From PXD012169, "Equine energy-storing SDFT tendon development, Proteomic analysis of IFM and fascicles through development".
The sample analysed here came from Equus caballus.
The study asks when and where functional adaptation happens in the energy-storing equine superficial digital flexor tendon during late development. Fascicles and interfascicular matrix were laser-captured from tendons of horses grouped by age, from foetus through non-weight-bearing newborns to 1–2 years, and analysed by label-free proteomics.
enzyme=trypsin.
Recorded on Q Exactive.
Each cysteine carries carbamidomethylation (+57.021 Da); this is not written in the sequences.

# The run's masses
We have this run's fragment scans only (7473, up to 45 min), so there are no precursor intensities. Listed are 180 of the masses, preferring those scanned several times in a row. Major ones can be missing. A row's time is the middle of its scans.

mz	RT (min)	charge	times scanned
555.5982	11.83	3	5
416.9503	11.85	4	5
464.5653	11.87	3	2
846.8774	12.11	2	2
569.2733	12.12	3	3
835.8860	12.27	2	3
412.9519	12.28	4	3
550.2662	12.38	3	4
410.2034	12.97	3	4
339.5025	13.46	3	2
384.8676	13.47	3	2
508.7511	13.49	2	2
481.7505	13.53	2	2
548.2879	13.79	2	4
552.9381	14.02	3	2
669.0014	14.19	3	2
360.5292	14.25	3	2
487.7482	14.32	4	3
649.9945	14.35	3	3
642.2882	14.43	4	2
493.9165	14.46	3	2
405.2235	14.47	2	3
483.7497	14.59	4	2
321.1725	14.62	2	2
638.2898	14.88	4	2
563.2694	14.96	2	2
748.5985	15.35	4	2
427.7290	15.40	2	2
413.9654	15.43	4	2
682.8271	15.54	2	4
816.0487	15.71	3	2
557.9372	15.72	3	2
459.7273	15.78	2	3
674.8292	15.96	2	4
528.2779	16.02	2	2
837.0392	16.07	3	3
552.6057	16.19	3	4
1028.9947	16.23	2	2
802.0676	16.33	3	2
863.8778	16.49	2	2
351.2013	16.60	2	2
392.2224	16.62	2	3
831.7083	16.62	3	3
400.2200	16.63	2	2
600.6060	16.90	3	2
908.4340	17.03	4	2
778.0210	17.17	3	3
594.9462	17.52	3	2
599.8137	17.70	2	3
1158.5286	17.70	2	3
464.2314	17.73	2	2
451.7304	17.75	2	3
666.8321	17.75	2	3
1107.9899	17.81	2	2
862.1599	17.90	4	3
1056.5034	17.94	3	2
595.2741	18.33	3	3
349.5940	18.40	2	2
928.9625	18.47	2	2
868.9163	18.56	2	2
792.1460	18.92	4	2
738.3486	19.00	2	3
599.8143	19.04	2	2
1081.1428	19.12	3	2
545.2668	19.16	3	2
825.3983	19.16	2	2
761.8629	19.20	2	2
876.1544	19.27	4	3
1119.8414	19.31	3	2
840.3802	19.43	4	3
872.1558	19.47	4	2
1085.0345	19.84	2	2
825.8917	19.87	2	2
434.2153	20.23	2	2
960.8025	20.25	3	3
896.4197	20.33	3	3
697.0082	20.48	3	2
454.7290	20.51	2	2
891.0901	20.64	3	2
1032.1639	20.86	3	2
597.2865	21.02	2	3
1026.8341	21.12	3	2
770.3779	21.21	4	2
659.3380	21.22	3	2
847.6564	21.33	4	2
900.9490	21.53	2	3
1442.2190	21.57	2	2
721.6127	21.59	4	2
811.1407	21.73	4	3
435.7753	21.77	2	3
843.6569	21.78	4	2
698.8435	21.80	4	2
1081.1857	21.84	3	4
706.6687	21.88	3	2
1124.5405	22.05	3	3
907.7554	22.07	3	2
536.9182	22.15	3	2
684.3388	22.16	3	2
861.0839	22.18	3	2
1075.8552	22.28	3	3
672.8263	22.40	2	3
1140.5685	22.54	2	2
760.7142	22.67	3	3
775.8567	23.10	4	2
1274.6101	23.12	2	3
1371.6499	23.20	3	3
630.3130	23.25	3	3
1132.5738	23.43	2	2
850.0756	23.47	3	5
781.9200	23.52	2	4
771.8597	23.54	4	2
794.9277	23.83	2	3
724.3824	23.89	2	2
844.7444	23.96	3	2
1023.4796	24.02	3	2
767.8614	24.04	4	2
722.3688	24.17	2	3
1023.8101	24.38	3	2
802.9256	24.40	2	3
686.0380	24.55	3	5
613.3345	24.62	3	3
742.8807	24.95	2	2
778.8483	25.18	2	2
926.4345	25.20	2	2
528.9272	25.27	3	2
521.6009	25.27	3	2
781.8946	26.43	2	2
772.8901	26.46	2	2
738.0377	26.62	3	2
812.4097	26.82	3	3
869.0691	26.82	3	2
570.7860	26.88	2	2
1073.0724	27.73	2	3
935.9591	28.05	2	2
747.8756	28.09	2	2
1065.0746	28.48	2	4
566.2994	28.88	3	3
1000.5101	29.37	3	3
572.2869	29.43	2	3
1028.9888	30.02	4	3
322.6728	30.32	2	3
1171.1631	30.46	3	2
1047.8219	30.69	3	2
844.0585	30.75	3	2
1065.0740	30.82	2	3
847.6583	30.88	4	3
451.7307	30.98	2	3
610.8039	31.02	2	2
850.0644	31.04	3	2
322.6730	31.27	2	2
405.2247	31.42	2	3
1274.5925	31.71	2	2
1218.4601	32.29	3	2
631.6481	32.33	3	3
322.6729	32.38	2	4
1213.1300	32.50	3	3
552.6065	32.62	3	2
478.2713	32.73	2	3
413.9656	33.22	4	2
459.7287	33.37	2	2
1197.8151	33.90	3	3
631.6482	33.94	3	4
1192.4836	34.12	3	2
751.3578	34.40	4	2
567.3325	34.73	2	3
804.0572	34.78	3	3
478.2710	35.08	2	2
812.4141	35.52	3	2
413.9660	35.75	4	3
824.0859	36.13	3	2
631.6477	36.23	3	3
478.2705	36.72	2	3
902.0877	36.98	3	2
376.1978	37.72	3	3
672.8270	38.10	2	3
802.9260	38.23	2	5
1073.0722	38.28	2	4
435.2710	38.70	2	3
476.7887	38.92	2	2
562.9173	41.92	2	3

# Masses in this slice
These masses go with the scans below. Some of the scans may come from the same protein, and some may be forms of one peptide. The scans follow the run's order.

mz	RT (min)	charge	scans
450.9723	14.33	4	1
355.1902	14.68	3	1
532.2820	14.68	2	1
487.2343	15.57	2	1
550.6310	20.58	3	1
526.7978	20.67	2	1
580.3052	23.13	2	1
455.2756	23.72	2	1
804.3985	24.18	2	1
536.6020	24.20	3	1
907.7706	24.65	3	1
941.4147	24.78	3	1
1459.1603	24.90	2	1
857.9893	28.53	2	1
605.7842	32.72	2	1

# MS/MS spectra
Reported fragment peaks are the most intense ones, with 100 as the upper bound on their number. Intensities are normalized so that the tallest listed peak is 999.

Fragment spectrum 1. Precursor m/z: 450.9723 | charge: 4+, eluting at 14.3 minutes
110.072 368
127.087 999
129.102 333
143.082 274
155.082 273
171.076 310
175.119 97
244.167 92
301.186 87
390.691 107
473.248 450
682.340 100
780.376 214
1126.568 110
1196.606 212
Leading candidate: GP(ox)P(ox)GPP(ox)GKDGLP(ox)GHP(ox)GQR
Reliability: doubtful
Next best: GPP(ox)GP(ox)P(ox)GKDGLP(ox)GHP(ox)GQR (doubtful)
The doubt is over which residue is modified.
Ion assignments (top candidate):
mz,ion
110.072,imm. H
127.087,internal GP-CO
143.082,a2
155.082,internal GP
171.076,b2
175.119,y1
390.691,y7++
473.248,y4
682.340,y13++
780.376,y7

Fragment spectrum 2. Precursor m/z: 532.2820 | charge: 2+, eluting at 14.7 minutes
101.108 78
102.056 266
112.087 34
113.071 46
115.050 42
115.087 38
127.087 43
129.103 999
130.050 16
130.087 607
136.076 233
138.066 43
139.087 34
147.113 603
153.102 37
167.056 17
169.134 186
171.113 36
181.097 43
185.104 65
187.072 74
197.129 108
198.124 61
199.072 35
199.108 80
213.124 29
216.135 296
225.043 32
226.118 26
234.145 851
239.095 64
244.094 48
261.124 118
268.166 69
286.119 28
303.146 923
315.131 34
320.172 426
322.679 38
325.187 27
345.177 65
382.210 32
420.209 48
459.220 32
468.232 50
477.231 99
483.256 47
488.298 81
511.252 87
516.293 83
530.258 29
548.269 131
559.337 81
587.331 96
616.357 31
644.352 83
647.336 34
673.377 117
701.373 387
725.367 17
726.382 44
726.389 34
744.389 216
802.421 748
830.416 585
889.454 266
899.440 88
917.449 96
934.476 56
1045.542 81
Leading candidate: YRPVAGGESK
Reliability: confident
Ion assignments:
mz,ion
101.108,imm. K
102.056,imm. E
112.087,imm. R-NH3
115.050,internal GG
129.103,y1-H2O
130.087,y1-NH3
136.076,imm. Y
147.113,y1
169.134,internal PV-CO
171.113,internal VA
187.072,internal GE
197.129,internal PV
216.135,y2-H2O
234.145,y2
244.094,internal GGE
268.166,internal PVA
303.146,b2-NH3
315.131,internal AGGE
320.172,b2
322.679,b6++
325.187,internal PVAG
345.177,y3-H2O
382.210,internal PVAGG
420.209,y4
477.231,y5
488.298,a4
511.252,internal PVAGGE
516.293,b4
530.258,y6-H2O
548.269,y6
559.337,a5
587.331,b5
616.357,a6
644.352,b6
647.336,y7
673.377,a7
701.373,b7
726.382,y8-H2O
744.389,y8
802.421,a8
830.416,b8
889.454,a9
899.440,b9-H2O
917.449,b9

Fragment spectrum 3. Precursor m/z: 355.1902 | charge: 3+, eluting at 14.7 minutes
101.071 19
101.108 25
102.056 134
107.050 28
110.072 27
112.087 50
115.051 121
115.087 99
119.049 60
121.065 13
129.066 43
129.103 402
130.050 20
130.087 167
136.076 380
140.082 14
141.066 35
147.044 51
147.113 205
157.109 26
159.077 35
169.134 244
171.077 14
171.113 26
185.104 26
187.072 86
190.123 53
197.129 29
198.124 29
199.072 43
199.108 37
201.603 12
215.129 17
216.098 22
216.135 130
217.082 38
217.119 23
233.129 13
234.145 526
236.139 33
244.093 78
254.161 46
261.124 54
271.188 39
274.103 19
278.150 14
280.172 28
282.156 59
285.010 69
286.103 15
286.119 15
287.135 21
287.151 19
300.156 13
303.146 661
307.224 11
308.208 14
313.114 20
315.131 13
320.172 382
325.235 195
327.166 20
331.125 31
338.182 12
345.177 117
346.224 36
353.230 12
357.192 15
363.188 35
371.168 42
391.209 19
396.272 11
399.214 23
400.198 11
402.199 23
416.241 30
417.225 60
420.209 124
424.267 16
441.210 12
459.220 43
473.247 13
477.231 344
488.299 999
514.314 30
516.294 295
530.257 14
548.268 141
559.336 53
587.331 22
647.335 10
Same neutral mass as scan 2, in a different charge state and at about the same time. Shared peaks include that scan's b4, b5, y1, y2, y4, y5, y6 and y7.
Leading candidate: YRPVAGGESK
Reliability: confident
Ion assignments:
mz,ion
101.071,internal AG-CO
101.108,imm. K
102.056,imm. E
112.087,imm. R-NH3
115.051,internal GG
129.066,internal AG
129.103,y1-H2O
130.087,y1-NH3
136.076,imm. Y
147.113,y1
159.077,internal GE-CO
169.134,internal PV-CO
171.113,internal VA
187.072,internal GE
197.129,internal PV
199.072,internal ES-H2O
201.603,y4-H2O++
216.135,y2-H2O
217.082,internal ES
217.119,y2-NH3
234.145,y2
244.093,internal GGE
254.161,internal RP
274.103,internal GES
303.146,b2-NH3
315.131,internal AGGE
320.172,b2
331.125,internal GGES
345.177,y3-H2O
353.230,internal RPV
363.188,y3
399.214,b3-H2O
400.198,b3-NH3
402.199,y4-H2O
417.225,b3
420.209,y4
424.267,internal RPVA
477.231,y5
488.299,a4
516.294,b4
530.257,y6-H2O
548.268,y6
559.336,a5
587.331,b5
647.335,y7

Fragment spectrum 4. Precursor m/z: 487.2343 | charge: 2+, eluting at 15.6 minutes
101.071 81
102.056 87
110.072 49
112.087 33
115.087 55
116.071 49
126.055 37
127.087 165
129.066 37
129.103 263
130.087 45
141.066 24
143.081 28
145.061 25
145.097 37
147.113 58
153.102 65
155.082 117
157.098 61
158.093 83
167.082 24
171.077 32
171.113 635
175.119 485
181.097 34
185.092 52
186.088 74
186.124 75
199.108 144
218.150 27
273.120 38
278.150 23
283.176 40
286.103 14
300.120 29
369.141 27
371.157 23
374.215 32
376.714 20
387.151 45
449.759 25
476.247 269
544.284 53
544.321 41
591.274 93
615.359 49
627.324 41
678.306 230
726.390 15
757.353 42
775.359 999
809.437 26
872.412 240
Leading candidate: TPPSDSVDR
Reliability: confident
Ion assignments:
mz,ion
112.087,imm. R-NH3
157.098,internal PS-CO
158.093,y1-NH3
167.082,internal PS-H2O
171.113,a2
175.119,y1
181.097,b2-H2O
185.092,internal PS
199.108,b2
273.120,y2-NH3
278.150,b3-H2O
300.120,internal PSD
387.151,internal PSDS
476.247,y4
591.274,y5
678.306,y6
757.353,y7-H2O
775.359,y7
872.412,y8

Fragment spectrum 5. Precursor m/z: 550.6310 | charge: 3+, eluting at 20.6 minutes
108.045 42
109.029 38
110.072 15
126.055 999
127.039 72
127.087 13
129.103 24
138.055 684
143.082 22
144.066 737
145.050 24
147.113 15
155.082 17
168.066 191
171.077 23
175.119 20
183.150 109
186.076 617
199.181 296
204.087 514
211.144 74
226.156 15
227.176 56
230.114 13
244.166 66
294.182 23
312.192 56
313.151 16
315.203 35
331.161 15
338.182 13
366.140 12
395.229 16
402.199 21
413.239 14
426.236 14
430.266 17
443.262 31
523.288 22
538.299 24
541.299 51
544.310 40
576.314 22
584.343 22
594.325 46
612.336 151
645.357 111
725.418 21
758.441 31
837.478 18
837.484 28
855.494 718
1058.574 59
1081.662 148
Leading candidate: LIPLTTQAPK, carrying O-linked sugar of composition HexNAc2Hex1 (+568.212 Da) at an undetermined site
Reliability: fairly confident
Ion assignments:
mz,ion
129.103,y1-H2O
138.055,HexNAc fragment
144.066,HexNAc fragment
147.113,y1
168.066,HexNAc-2H2O
183.150,internal IP-CO
186.076,HexNAc-H2O
199.181,a2
204.087,HexNAc
211.144,internal IP
226.156,y2-H2O
227.176,b2
230.114,internal TQ
244.166,y2
294.182,internal PLT-H2O
312.192,internal PLT
313.151,internal TTQ-H2O
315.203,y3
331.161,internal TTQ
366.140,HexHexNAc
402.199,internal TTQA
413.239,internal PLTT
426.236,y4-NH3
443.262,y4
541.299,internal PLTTQ
544.310,y5
612.336,internal PLTTQA
645.357,y6
758.441,y7
837.484,y8-H2O
855.494,y8
1081.662,Y0

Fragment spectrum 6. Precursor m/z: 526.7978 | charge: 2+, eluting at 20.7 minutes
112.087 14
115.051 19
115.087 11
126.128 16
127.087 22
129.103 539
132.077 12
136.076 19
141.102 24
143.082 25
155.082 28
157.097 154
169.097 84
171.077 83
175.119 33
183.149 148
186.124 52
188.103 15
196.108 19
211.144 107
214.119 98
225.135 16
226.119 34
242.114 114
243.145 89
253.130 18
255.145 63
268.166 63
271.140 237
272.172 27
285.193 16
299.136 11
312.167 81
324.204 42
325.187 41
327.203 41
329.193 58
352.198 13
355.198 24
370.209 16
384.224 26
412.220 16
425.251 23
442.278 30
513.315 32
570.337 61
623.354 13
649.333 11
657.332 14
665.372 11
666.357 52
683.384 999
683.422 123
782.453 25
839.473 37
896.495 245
Leading candidate: GVGGVP(ox)GALGPR
Reliability: fairly confident
Ion assignments:
mz,ion
112.087,imm. R-NH3
115.051,internal GG
127.087,internal GP-CO
129.103,a2
143.082,internal P(ox)G-CO
155.082,internal GP
157.097,b2
171.077,internal P(ox)G
175.119,y1
186.124,a3
196.108,b3-H2O
214.119,b3
242.114,internal P(ox)GA
243.145,a4
253.130,b4-H2O
255.145,y2-NH3
268.166,internal LGP
271.140,b4
272.172,y2
312.167,y3-NH3
329.193,y3
352.198,b5-H2O
355.198,internal P(ox)GAL
370.209,b5
412.220,internal P(ox)GALG
425.251,y4-NH3
442.278,y4
513.315,y5
570.337,y6
666.357,y7-NH3
683.384,y7
782.453,y8
839.473,y9
896.495,y10

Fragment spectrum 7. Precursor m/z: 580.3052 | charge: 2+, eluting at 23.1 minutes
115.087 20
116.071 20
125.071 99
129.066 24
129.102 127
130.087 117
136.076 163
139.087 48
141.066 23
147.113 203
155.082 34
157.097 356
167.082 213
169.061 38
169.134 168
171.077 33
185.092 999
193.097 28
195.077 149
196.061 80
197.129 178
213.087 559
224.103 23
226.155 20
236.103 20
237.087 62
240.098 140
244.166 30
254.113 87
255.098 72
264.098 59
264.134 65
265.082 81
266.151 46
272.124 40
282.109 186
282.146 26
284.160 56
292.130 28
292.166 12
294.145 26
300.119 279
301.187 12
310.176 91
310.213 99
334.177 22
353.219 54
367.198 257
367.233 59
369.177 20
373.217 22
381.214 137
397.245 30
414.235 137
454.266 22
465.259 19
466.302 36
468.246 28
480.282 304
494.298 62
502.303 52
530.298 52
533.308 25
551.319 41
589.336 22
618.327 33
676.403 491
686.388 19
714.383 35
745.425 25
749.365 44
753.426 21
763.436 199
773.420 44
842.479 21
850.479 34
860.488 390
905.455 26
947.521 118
Leading candidate: DPSPSPVLGYK
Reliability: confident
Ion assignments:
mz,ion
129.102,y1-H2O
130.087,y1-NH3
136.076,imm. Y
147.113,y1
169.134,internal PV-CO
185.092,a2
195.077,b2-H2O
197.129,internal PV
213.087,b2
264.134,internal PSP-H2O
266.151,internal SPV-H2O
272.124,a3
282.109,b3-H2O
282.146,internal PSP
284.160,internal SPV
292.166,y2-H2O
300.119,b3
310.176,y2
310.213,internal PVL
334.177,internal LGY
367.198,y3
367.233,internal PVLG
369.177,internal PSPS
373.217,y7-H2O++
381.214,internal PSPV
397.245,internal SPVL
465.259,y9-H2O++
480.282,y4
494.298,internal PSPVL
530.298,internal PVLGY
551.319,internal PSPVLG
676.403,y6
745.425,y7-H2O
763.436,y7
842.479,y8-H2O
860.488,y8
947.521,y9

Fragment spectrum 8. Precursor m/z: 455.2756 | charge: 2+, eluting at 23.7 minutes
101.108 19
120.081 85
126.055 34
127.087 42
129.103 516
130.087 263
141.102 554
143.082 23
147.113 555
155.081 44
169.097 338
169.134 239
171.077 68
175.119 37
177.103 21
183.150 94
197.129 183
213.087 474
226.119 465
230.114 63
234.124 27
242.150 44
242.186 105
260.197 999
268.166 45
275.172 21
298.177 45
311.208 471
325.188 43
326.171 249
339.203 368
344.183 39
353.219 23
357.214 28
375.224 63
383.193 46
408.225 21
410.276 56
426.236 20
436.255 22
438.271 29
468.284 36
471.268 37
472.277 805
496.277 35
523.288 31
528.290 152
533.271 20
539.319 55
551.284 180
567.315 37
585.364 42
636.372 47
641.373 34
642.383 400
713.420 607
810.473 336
Leading candidate: VPAGLPDLK
Reliability: confident
Ion assignments:
mz,ion
101.108,imm. K
129.103,y1-H2O
130.087,y1-NH3
141.102,internal PA-CO
147.113,y1
169.097,internal PA
169.134,a2
197.129,b2
213.087,internal PD
226.119,internal PAG
242.150,internal AGL
242.186,y2-H2O
260.197,y2
268.166,b3
325.188,b4
326.171,internal LPD
339.203,internal PAGL
357.214,y7++
375.224,y3
383.193,internal GLPD
410.276,a5
436.255,internal PAGLP
438.271,b5
472.277,y4
551.284,internal PAGLPD
585.364,y5
642.383,y6
713.420,y7
810.473,y8

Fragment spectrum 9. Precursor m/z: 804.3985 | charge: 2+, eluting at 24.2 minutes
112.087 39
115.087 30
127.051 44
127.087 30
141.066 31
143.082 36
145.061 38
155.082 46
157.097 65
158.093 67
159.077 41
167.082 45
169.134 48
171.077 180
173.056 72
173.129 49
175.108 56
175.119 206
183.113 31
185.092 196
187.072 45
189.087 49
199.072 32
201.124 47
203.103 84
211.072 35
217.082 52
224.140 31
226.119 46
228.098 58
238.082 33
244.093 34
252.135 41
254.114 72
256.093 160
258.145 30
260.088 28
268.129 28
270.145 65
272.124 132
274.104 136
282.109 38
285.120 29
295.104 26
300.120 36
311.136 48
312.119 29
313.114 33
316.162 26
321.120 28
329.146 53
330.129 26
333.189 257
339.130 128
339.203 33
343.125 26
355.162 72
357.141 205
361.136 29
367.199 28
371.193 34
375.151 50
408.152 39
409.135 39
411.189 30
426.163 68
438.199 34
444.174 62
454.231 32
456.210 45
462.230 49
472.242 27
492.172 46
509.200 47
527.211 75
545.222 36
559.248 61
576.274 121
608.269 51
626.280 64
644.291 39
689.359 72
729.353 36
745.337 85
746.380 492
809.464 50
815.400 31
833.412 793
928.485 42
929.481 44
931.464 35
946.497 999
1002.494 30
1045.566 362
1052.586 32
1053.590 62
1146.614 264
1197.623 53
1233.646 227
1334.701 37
Leading candidate: GDTTSTVLSGLNEGTR
Reliability: confident
Ion assignments:
mz,ion
112.087,imm. R-NH3
141.066,internal GT-H2O
145.061,a2
158.093,y1-NH3
159.077,internal GT
171.077,internal TS-H2O
173.056,b2
173.129,internal TV-CO
175.108,internal TT-CO
175.119,y1
183.113,internal TV-H2O
185.092,internal TT-H2O
187.072,internal EG
189.087,internal TS
199.072,internal DT-H2O
201.124,internal TV
203.103,internal TT
217.082,internal DT
244.093,internal NE
256.093,b3-H2O
258.145,internal LSG
274.104,b3
316.162,y3-NH3
333.189,y3
357.141,b4-H2O
375.151,b4
444.174,b5-H2O
462.230,y4
545.222,b6-H2O
559.248,y5-NH3
576.274,y5
644.291,b7-H2O
689.359,y6
729.353,y7-NH3
746.380,y7
815.400,y8-H2O
833.412,y8
928.485,y9-H2O
929.481,y9-H2O isotope
946.497,y9
1045.566,y10
1146.614,y11
1233.646,y12
1334.701,y13

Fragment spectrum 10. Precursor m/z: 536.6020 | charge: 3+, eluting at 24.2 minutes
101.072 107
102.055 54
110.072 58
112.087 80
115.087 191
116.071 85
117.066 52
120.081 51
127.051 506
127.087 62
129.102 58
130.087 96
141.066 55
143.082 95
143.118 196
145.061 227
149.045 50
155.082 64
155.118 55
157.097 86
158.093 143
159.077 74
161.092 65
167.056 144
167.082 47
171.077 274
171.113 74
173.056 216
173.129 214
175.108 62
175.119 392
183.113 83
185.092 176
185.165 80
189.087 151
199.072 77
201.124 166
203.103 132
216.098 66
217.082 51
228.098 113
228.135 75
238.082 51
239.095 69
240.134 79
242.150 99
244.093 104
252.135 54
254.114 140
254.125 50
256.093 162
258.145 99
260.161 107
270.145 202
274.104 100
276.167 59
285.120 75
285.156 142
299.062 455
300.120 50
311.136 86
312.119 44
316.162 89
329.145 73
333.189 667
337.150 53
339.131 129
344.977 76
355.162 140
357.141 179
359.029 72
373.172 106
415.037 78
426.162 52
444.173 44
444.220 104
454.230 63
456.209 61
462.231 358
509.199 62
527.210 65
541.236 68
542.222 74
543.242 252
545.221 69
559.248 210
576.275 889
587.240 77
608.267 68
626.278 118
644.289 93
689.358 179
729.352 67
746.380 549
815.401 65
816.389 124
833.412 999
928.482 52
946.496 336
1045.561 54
The same neutral mass as scan 9, in a different charge state and at about the same time. Shared peaks include scan 9's y3, y4, y5, y6, y7, y8, y9 and y10.
Leading candidate: GDTTSTVLSGLNEGTR
Reliability: confident
Ion assignments:
mz,ion
102.055,imm. E
112.087,imm. R-NH3
141.066,internal GT-H2O
143.118,internal GL-CO
145.061,a2
158.093,y1-NH3
159.077,internal GT
161.092,internal TS-CO
171.077,internal TS-H2O
171.113,internal GL
173.056,b2
173.129,internal TV-CO
175.108,internal TT-CO
175.119,y1
183.113,internal TV-H2O
185.092,internal TT-H2O
189.087,internal TS
199.072,internal DT-H2O
201.124,internal TV
203.103,internal TT
216.098,internal NE-CO
217.082,internal DT
228.135,internal LN
240.134,internal LSG-H2O
244.093,internal NE
256.093,b3-H2O
258.145,internal LSG
274.104,b3
276.167,y2
285.156,internal GLN
316.162,y3-NH3
333.189,y3
357.141,b4-H2O
444.173,b5-H2O
444.220,y4-H2O
462.231,y4
545.221,b6-H2O
559.248,y5-NH3
576.275,y5
644.289,b7-H2O
689.358,y6
729.352,y7-NH3
746.380,y7
815.401,y8-H2O
816.389,y8-NH3
833.412,y8
928.482,y9-H2O
946.496,y9
1045.561,y10

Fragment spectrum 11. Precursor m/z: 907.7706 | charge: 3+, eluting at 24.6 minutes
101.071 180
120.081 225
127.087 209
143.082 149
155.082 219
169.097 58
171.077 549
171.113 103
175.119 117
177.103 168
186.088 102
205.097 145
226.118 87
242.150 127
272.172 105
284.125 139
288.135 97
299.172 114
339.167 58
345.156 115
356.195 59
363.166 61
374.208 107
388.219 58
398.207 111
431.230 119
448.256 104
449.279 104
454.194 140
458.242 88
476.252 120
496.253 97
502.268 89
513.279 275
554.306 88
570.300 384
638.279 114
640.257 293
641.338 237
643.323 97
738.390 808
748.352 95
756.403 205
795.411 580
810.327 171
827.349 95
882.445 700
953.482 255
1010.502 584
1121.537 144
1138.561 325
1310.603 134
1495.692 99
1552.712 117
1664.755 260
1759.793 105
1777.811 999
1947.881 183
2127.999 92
Leading candidate: GFTGLQGLP(ox)GP(ox)P(ox)GPSGDQGASGPAGPSGPR
Reliability: tentative
Next best: GFTGLQGLP(ox)GPP(ox)GP(ox)SGDQGASGPAGPSGPR (doubtful)
The doubt is over which residue is modified.
Ion assignments (top candidate):
mz,ion
101.071,imm. Q
120.081,imm. F
127.087,internal GP-CO
143.082,internal P(ox)G-CO
155.082,internal GP
169.097,internal PA
171.077,internal P(ox)G
171.113,internal GL
175.119,y1
177.103,a2
186.088,internal QG
205.097,b2
226.118,internal GPA
242.150,internal LQ
272.172,y2
284.125,internal P(ox)GP(ox)
288.135,b3-H2O
299.172,internal GLQ
339.167,internal PSGP
345.156,b4-H2O
356.195,internal GLQG
363.166,b4
398.207,y9++
448.256,a5
454.194,internal P(ox)GP(ox)P(ox)G
458.242,b5-H2O
476.252,b5
496.253,y5-NH3
513.279,y5
570.300,y6
641.338,y7
643.323,b7-H2O
738.390,y8
756.403,b8-H2O
795.411,y9
882.445,y10
953.482,y11
1010.502,y12
1121.537,y13-NH3
1138.561,y13
1310.603,y15
1664.755,y19
1759.793,y20-H2O
1777.811,y20
1947.881,y22

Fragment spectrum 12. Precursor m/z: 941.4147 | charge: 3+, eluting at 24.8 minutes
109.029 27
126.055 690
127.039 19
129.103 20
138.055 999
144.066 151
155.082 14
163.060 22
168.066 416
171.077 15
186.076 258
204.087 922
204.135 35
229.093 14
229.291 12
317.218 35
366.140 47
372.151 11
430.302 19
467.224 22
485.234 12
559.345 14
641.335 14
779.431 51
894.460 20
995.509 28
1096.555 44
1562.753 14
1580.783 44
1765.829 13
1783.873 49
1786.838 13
Leading candidate: EAGNITTDGYEILGK plus an N-glycan near 1241 Da; its composition is open
Reliability: fairly confident
Ion assignments:
mz,ion
129.103,y1-H2O
138.055,HexNAc fragment
144.066,HexNAc fragment
168.066,HexNAc-2H2O
186.076,HexNAc-H2O
204.087,HexNAc
204.135,y2
317.218,y3
366.140,HexHexNAc
372.151,b4
430.302,y4
467.224,b5-H2O
485.234,b5
559.345,y5
779.431,y7
894.460,y8
995.509,y9
1096.555,y10
1580.783,Y0
1783.873,Y1

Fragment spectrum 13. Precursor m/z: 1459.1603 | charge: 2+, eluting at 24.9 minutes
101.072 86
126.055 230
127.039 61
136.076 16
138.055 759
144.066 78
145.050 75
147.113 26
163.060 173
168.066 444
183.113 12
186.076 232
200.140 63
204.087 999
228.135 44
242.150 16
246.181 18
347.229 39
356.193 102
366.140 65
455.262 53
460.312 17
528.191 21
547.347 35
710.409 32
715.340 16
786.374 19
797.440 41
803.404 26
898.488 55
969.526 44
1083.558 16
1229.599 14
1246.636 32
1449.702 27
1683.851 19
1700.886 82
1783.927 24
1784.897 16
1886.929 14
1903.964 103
Leading candidate: NLQVYN(HexNAc2Hex5)ATSYSLTVK
Reliability: fairly confident
Ion assignments:
mz,ion
101.072,imm. Q
136.076,imm. Y
138.055,HexNAc fragment
144.066,HexNAc fragment
147.113,y1
168.066,HexNAc-2H2O
186.076,HexNAc-H2O
200.140,a2
204.087,HexNAc
228.135,b2
242.150,internal LQ
246.181,y2
347.229,y3
356.193,b3
366.140,HexHexNAc
455.262,b4
460.312,y4
528.191,Hex2HexNAc
547.347,y5
710.409,y6
715.340,b6-NH3
786.374,b7-NH3
797.440,y7
803.404,b7
898.488,y8
969.526,y9
1083.558,y10
1229.599,y11-NH3
1246.636,y11
1700.886,Y0
1903.964,Y1

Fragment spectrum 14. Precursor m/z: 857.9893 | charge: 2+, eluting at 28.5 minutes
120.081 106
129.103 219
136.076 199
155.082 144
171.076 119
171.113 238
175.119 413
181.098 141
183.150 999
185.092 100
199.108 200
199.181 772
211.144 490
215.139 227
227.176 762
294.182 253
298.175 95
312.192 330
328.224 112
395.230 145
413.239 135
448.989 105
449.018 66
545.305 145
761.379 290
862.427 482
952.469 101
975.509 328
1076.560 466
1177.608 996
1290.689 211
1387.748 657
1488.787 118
Leading candidate: LLTPITTLTSEQIQ(deam)R
Reliability: tentative
Next best: LLTPITTLTSEQ(deam)IQR (tentative)
The doubt is over which residue is modified.
Ion assignments (top candidate):
mz,ion
171.113,internal TP-CO
175.119,y1
181.098,internal TP-H2O
183.150,internal PI-CO
199.108,internal TP
199.181,a2
211.144,internal PI
215.139,internal LT
227.176,b2
294.182,internal LTP-H2O
312.192,internal LTP
328.224,b3
413.239,internal TPIT
545.305,y4
761.379,y6
862.427,y7
975.509,y8
1076.560,y9
1177.608,y10
1290.689,y11
1387.748,y12
1488.787,y13

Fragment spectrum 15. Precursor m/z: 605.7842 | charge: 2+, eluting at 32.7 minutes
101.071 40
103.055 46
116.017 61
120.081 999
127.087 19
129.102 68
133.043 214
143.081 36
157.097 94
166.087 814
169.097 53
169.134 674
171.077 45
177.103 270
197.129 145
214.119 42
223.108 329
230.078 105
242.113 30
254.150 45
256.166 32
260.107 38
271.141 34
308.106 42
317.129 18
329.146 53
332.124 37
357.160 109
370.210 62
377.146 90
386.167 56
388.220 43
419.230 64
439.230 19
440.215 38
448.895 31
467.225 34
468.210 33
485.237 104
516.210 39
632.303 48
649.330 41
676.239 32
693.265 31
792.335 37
Leading candidate: VGVNDFCPVGF
Reliability: confident
Ion assignments:
mz,ion
120.081,imm. F
129.102,a2
133.043,imm. C(cam)
157.097,b2
166.087,y1
169.134,internal PV-CO
197.129,internal PV
214.119,internal VN
223.108,y2
230.078,internal ND
254.150,internal PVG
256.166,b3
271.141,internal GVN
308.106,internal FC
329.146,internal VND
357.160,internal CPV
370.210,b4
377.146,internal NDF
386.167,internal GVND
419.230,y4
467.225,b5-H2O
468.210,b5-NH3
485.237,b5
632.303,b6
792.335,b7

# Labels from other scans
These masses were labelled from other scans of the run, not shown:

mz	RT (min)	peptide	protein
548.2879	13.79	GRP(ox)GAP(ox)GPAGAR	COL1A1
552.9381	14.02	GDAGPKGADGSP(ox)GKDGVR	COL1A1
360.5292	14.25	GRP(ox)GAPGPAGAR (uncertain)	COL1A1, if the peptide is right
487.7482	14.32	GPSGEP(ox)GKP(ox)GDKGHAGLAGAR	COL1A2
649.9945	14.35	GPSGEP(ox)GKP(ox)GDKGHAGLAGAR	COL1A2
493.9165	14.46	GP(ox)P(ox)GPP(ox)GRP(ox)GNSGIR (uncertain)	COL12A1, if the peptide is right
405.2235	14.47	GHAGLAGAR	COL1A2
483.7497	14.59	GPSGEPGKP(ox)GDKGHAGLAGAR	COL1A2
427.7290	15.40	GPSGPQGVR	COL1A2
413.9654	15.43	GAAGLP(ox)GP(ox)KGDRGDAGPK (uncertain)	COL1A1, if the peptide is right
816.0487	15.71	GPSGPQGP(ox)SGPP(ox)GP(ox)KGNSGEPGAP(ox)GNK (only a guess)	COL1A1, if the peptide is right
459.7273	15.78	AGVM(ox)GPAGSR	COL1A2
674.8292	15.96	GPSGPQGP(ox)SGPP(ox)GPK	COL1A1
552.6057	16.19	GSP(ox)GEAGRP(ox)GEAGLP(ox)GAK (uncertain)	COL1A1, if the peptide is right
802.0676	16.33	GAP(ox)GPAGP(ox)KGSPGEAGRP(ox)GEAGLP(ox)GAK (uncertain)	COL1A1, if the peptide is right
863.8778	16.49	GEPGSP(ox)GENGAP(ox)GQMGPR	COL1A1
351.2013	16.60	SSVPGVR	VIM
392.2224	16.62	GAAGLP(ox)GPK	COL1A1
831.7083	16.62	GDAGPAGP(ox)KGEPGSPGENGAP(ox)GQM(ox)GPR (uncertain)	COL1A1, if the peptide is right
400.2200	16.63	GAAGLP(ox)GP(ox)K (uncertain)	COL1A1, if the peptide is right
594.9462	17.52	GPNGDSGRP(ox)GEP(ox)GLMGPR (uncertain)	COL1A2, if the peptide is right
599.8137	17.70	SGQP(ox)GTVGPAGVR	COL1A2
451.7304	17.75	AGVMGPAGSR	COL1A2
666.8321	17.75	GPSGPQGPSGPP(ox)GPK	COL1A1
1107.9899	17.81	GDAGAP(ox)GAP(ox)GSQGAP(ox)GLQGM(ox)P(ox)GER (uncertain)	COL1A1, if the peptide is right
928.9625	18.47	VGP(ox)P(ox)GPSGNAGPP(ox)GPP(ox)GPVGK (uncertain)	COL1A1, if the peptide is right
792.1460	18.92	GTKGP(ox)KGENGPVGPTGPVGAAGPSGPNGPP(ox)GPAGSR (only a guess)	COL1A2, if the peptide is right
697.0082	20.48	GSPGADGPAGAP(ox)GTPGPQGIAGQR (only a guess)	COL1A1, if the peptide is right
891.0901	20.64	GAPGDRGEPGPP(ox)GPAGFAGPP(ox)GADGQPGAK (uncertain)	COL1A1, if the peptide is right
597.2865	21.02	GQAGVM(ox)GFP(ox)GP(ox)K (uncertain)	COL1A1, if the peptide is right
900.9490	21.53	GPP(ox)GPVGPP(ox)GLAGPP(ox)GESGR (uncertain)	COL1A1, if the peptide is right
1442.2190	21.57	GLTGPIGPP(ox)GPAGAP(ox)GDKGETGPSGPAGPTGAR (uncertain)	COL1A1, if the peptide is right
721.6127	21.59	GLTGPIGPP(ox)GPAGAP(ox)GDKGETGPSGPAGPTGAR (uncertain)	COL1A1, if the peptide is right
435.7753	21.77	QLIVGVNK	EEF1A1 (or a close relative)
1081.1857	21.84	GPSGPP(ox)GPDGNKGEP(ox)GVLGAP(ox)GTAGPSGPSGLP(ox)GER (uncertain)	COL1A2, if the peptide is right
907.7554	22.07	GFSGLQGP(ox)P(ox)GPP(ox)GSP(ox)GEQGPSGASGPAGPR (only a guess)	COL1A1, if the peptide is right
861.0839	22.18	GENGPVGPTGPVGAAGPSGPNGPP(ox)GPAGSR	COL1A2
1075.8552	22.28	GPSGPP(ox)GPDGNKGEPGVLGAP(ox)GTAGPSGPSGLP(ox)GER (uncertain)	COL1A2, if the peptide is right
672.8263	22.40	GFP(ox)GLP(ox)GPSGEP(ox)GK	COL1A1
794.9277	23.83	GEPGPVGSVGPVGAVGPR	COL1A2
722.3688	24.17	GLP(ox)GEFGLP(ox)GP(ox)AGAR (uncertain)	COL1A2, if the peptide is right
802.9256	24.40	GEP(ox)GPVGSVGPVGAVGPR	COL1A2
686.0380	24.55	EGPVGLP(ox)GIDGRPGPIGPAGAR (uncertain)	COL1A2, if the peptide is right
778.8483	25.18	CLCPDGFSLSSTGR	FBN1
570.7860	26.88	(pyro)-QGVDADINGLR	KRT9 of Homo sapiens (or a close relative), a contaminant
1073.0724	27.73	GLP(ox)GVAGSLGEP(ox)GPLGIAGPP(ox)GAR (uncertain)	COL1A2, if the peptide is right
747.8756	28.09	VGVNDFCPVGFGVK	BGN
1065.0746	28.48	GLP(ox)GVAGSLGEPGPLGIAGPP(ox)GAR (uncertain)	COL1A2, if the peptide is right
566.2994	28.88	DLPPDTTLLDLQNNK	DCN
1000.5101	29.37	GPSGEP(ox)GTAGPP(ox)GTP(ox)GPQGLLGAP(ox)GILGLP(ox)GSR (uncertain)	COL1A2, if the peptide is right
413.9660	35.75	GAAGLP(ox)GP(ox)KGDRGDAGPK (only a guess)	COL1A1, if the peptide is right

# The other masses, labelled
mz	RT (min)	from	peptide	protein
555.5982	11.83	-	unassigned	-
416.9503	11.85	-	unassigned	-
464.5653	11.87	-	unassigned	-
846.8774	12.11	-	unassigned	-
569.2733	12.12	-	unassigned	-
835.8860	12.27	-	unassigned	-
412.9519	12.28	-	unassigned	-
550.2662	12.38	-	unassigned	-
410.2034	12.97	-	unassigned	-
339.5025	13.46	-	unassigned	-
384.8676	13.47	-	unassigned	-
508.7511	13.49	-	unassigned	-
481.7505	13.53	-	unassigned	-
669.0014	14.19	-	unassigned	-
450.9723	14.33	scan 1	GP(ox)P(ox)GPP(ox)GKDGLP(ox)GHP(ox)GQR (only a guess)	COL11A1, if the peptide is right
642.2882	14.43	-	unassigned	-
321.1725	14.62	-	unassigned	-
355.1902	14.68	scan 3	YRPVAGGESK	COL12A1
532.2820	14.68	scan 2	YRPVAGGESK	COL12A1
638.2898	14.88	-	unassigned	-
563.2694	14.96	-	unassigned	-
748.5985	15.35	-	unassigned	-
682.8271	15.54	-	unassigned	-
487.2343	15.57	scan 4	TPPSDSVDR	COL12A1
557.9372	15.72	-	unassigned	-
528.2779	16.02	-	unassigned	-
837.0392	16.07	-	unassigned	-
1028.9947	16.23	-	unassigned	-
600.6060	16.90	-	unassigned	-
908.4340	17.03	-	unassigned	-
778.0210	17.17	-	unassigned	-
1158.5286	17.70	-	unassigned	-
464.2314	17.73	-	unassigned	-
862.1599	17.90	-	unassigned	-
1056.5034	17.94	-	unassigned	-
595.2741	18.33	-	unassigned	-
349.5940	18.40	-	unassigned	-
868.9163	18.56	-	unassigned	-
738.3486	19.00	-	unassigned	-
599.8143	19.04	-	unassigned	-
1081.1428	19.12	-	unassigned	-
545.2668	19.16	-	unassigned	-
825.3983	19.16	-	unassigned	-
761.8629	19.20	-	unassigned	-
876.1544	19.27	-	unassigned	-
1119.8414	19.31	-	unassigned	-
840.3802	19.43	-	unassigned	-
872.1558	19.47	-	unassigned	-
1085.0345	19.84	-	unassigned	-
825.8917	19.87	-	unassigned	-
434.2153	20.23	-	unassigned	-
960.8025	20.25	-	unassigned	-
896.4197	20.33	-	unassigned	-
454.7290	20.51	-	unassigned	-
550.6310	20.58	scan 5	LIPLTTQAPK with O-linked sugar of composition HexNAc2Hex1 (+568.212 Da); the site is not settled	COL12A1
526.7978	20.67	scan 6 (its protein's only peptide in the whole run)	GVGGVP(ox)GALGPR	COL8A1 (rests on one peptide)
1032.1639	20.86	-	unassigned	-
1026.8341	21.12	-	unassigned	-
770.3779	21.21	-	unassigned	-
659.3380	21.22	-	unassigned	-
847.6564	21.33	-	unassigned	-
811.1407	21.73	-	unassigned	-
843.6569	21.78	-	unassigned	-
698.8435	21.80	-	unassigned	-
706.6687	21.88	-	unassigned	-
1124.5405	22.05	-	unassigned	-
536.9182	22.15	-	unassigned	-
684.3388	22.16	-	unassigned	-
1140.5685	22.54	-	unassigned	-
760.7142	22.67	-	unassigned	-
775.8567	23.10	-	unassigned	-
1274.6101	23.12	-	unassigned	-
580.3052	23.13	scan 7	DPSPSPVLGYK	COL12A1
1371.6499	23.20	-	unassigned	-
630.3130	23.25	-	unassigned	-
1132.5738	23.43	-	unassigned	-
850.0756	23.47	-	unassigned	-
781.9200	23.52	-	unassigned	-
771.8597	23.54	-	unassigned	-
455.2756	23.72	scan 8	VPAGLPDLK	BGN
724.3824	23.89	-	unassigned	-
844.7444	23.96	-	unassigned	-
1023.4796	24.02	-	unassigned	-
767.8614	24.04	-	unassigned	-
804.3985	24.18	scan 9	GDTTSTVLSGLNEGTR	COL12A1
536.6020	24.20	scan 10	GDTTSTVLSGLNEGTR	COL12A1
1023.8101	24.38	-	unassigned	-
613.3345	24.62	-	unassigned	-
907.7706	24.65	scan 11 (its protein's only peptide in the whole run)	GFTGLQGLP(ox)GP(ox)P(ox)GPSGDQGASGPAGPSGPR (only a guess)	COL2A1, if the peptide is right (rests on one peptide)
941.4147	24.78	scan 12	EAGNITTDGYEILGK carrying about 1241 Da of N-glycan of unsettled composition	COL12A1
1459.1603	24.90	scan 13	NLQVYN(HexNAc2Hex5)ATSYSLTVK	COL12A1
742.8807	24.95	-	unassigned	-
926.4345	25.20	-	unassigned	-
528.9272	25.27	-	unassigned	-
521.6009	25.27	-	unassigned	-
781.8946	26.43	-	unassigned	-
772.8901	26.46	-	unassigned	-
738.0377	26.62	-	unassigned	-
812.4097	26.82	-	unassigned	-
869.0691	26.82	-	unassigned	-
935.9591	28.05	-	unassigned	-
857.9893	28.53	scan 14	LLTPITTLTSEQIQ(deam)R (site uncertain)	COL6A3
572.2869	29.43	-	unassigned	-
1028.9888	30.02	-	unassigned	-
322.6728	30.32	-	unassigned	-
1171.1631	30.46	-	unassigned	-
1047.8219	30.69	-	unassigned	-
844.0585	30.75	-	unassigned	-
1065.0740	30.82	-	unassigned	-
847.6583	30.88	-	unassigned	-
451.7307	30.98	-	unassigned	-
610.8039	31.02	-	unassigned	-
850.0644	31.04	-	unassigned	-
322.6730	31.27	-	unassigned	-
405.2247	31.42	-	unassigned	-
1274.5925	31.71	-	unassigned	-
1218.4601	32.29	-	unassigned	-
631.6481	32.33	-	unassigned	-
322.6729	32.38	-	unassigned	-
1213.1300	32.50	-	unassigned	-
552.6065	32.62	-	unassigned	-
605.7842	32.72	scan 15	VGVNDFCPVGF	BGN
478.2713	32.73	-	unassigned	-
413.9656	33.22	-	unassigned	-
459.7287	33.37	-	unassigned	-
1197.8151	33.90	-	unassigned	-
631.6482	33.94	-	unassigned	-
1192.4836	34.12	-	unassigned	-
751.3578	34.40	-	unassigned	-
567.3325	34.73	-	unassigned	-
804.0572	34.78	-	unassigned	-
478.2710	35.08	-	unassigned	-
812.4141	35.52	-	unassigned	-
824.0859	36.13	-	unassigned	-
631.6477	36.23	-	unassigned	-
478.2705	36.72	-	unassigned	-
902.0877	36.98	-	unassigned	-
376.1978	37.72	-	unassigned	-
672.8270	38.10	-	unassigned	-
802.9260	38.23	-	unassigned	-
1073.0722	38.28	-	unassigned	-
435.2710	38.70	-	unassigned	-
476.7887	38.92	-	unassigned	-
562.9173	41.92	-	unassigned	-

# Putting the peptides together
- Scans 2, 3, 4, 5, 7, 9, 10, 12 and 13: 7 peptides of Collagen alpha-1(XII) chain (COL12A1, A0A3Q2HPX3). These scans cover residues 757-766, 863-878, 1406-1414, 1746-1755, 1760-1774, 2139-2149 and 2678-2692 of its 3120 residues.
- Scans 8 and 15: 2 peptides of Biglycan (BGN, O46403). These scans cover residues 296-304 and 319-329 of its 372 residues.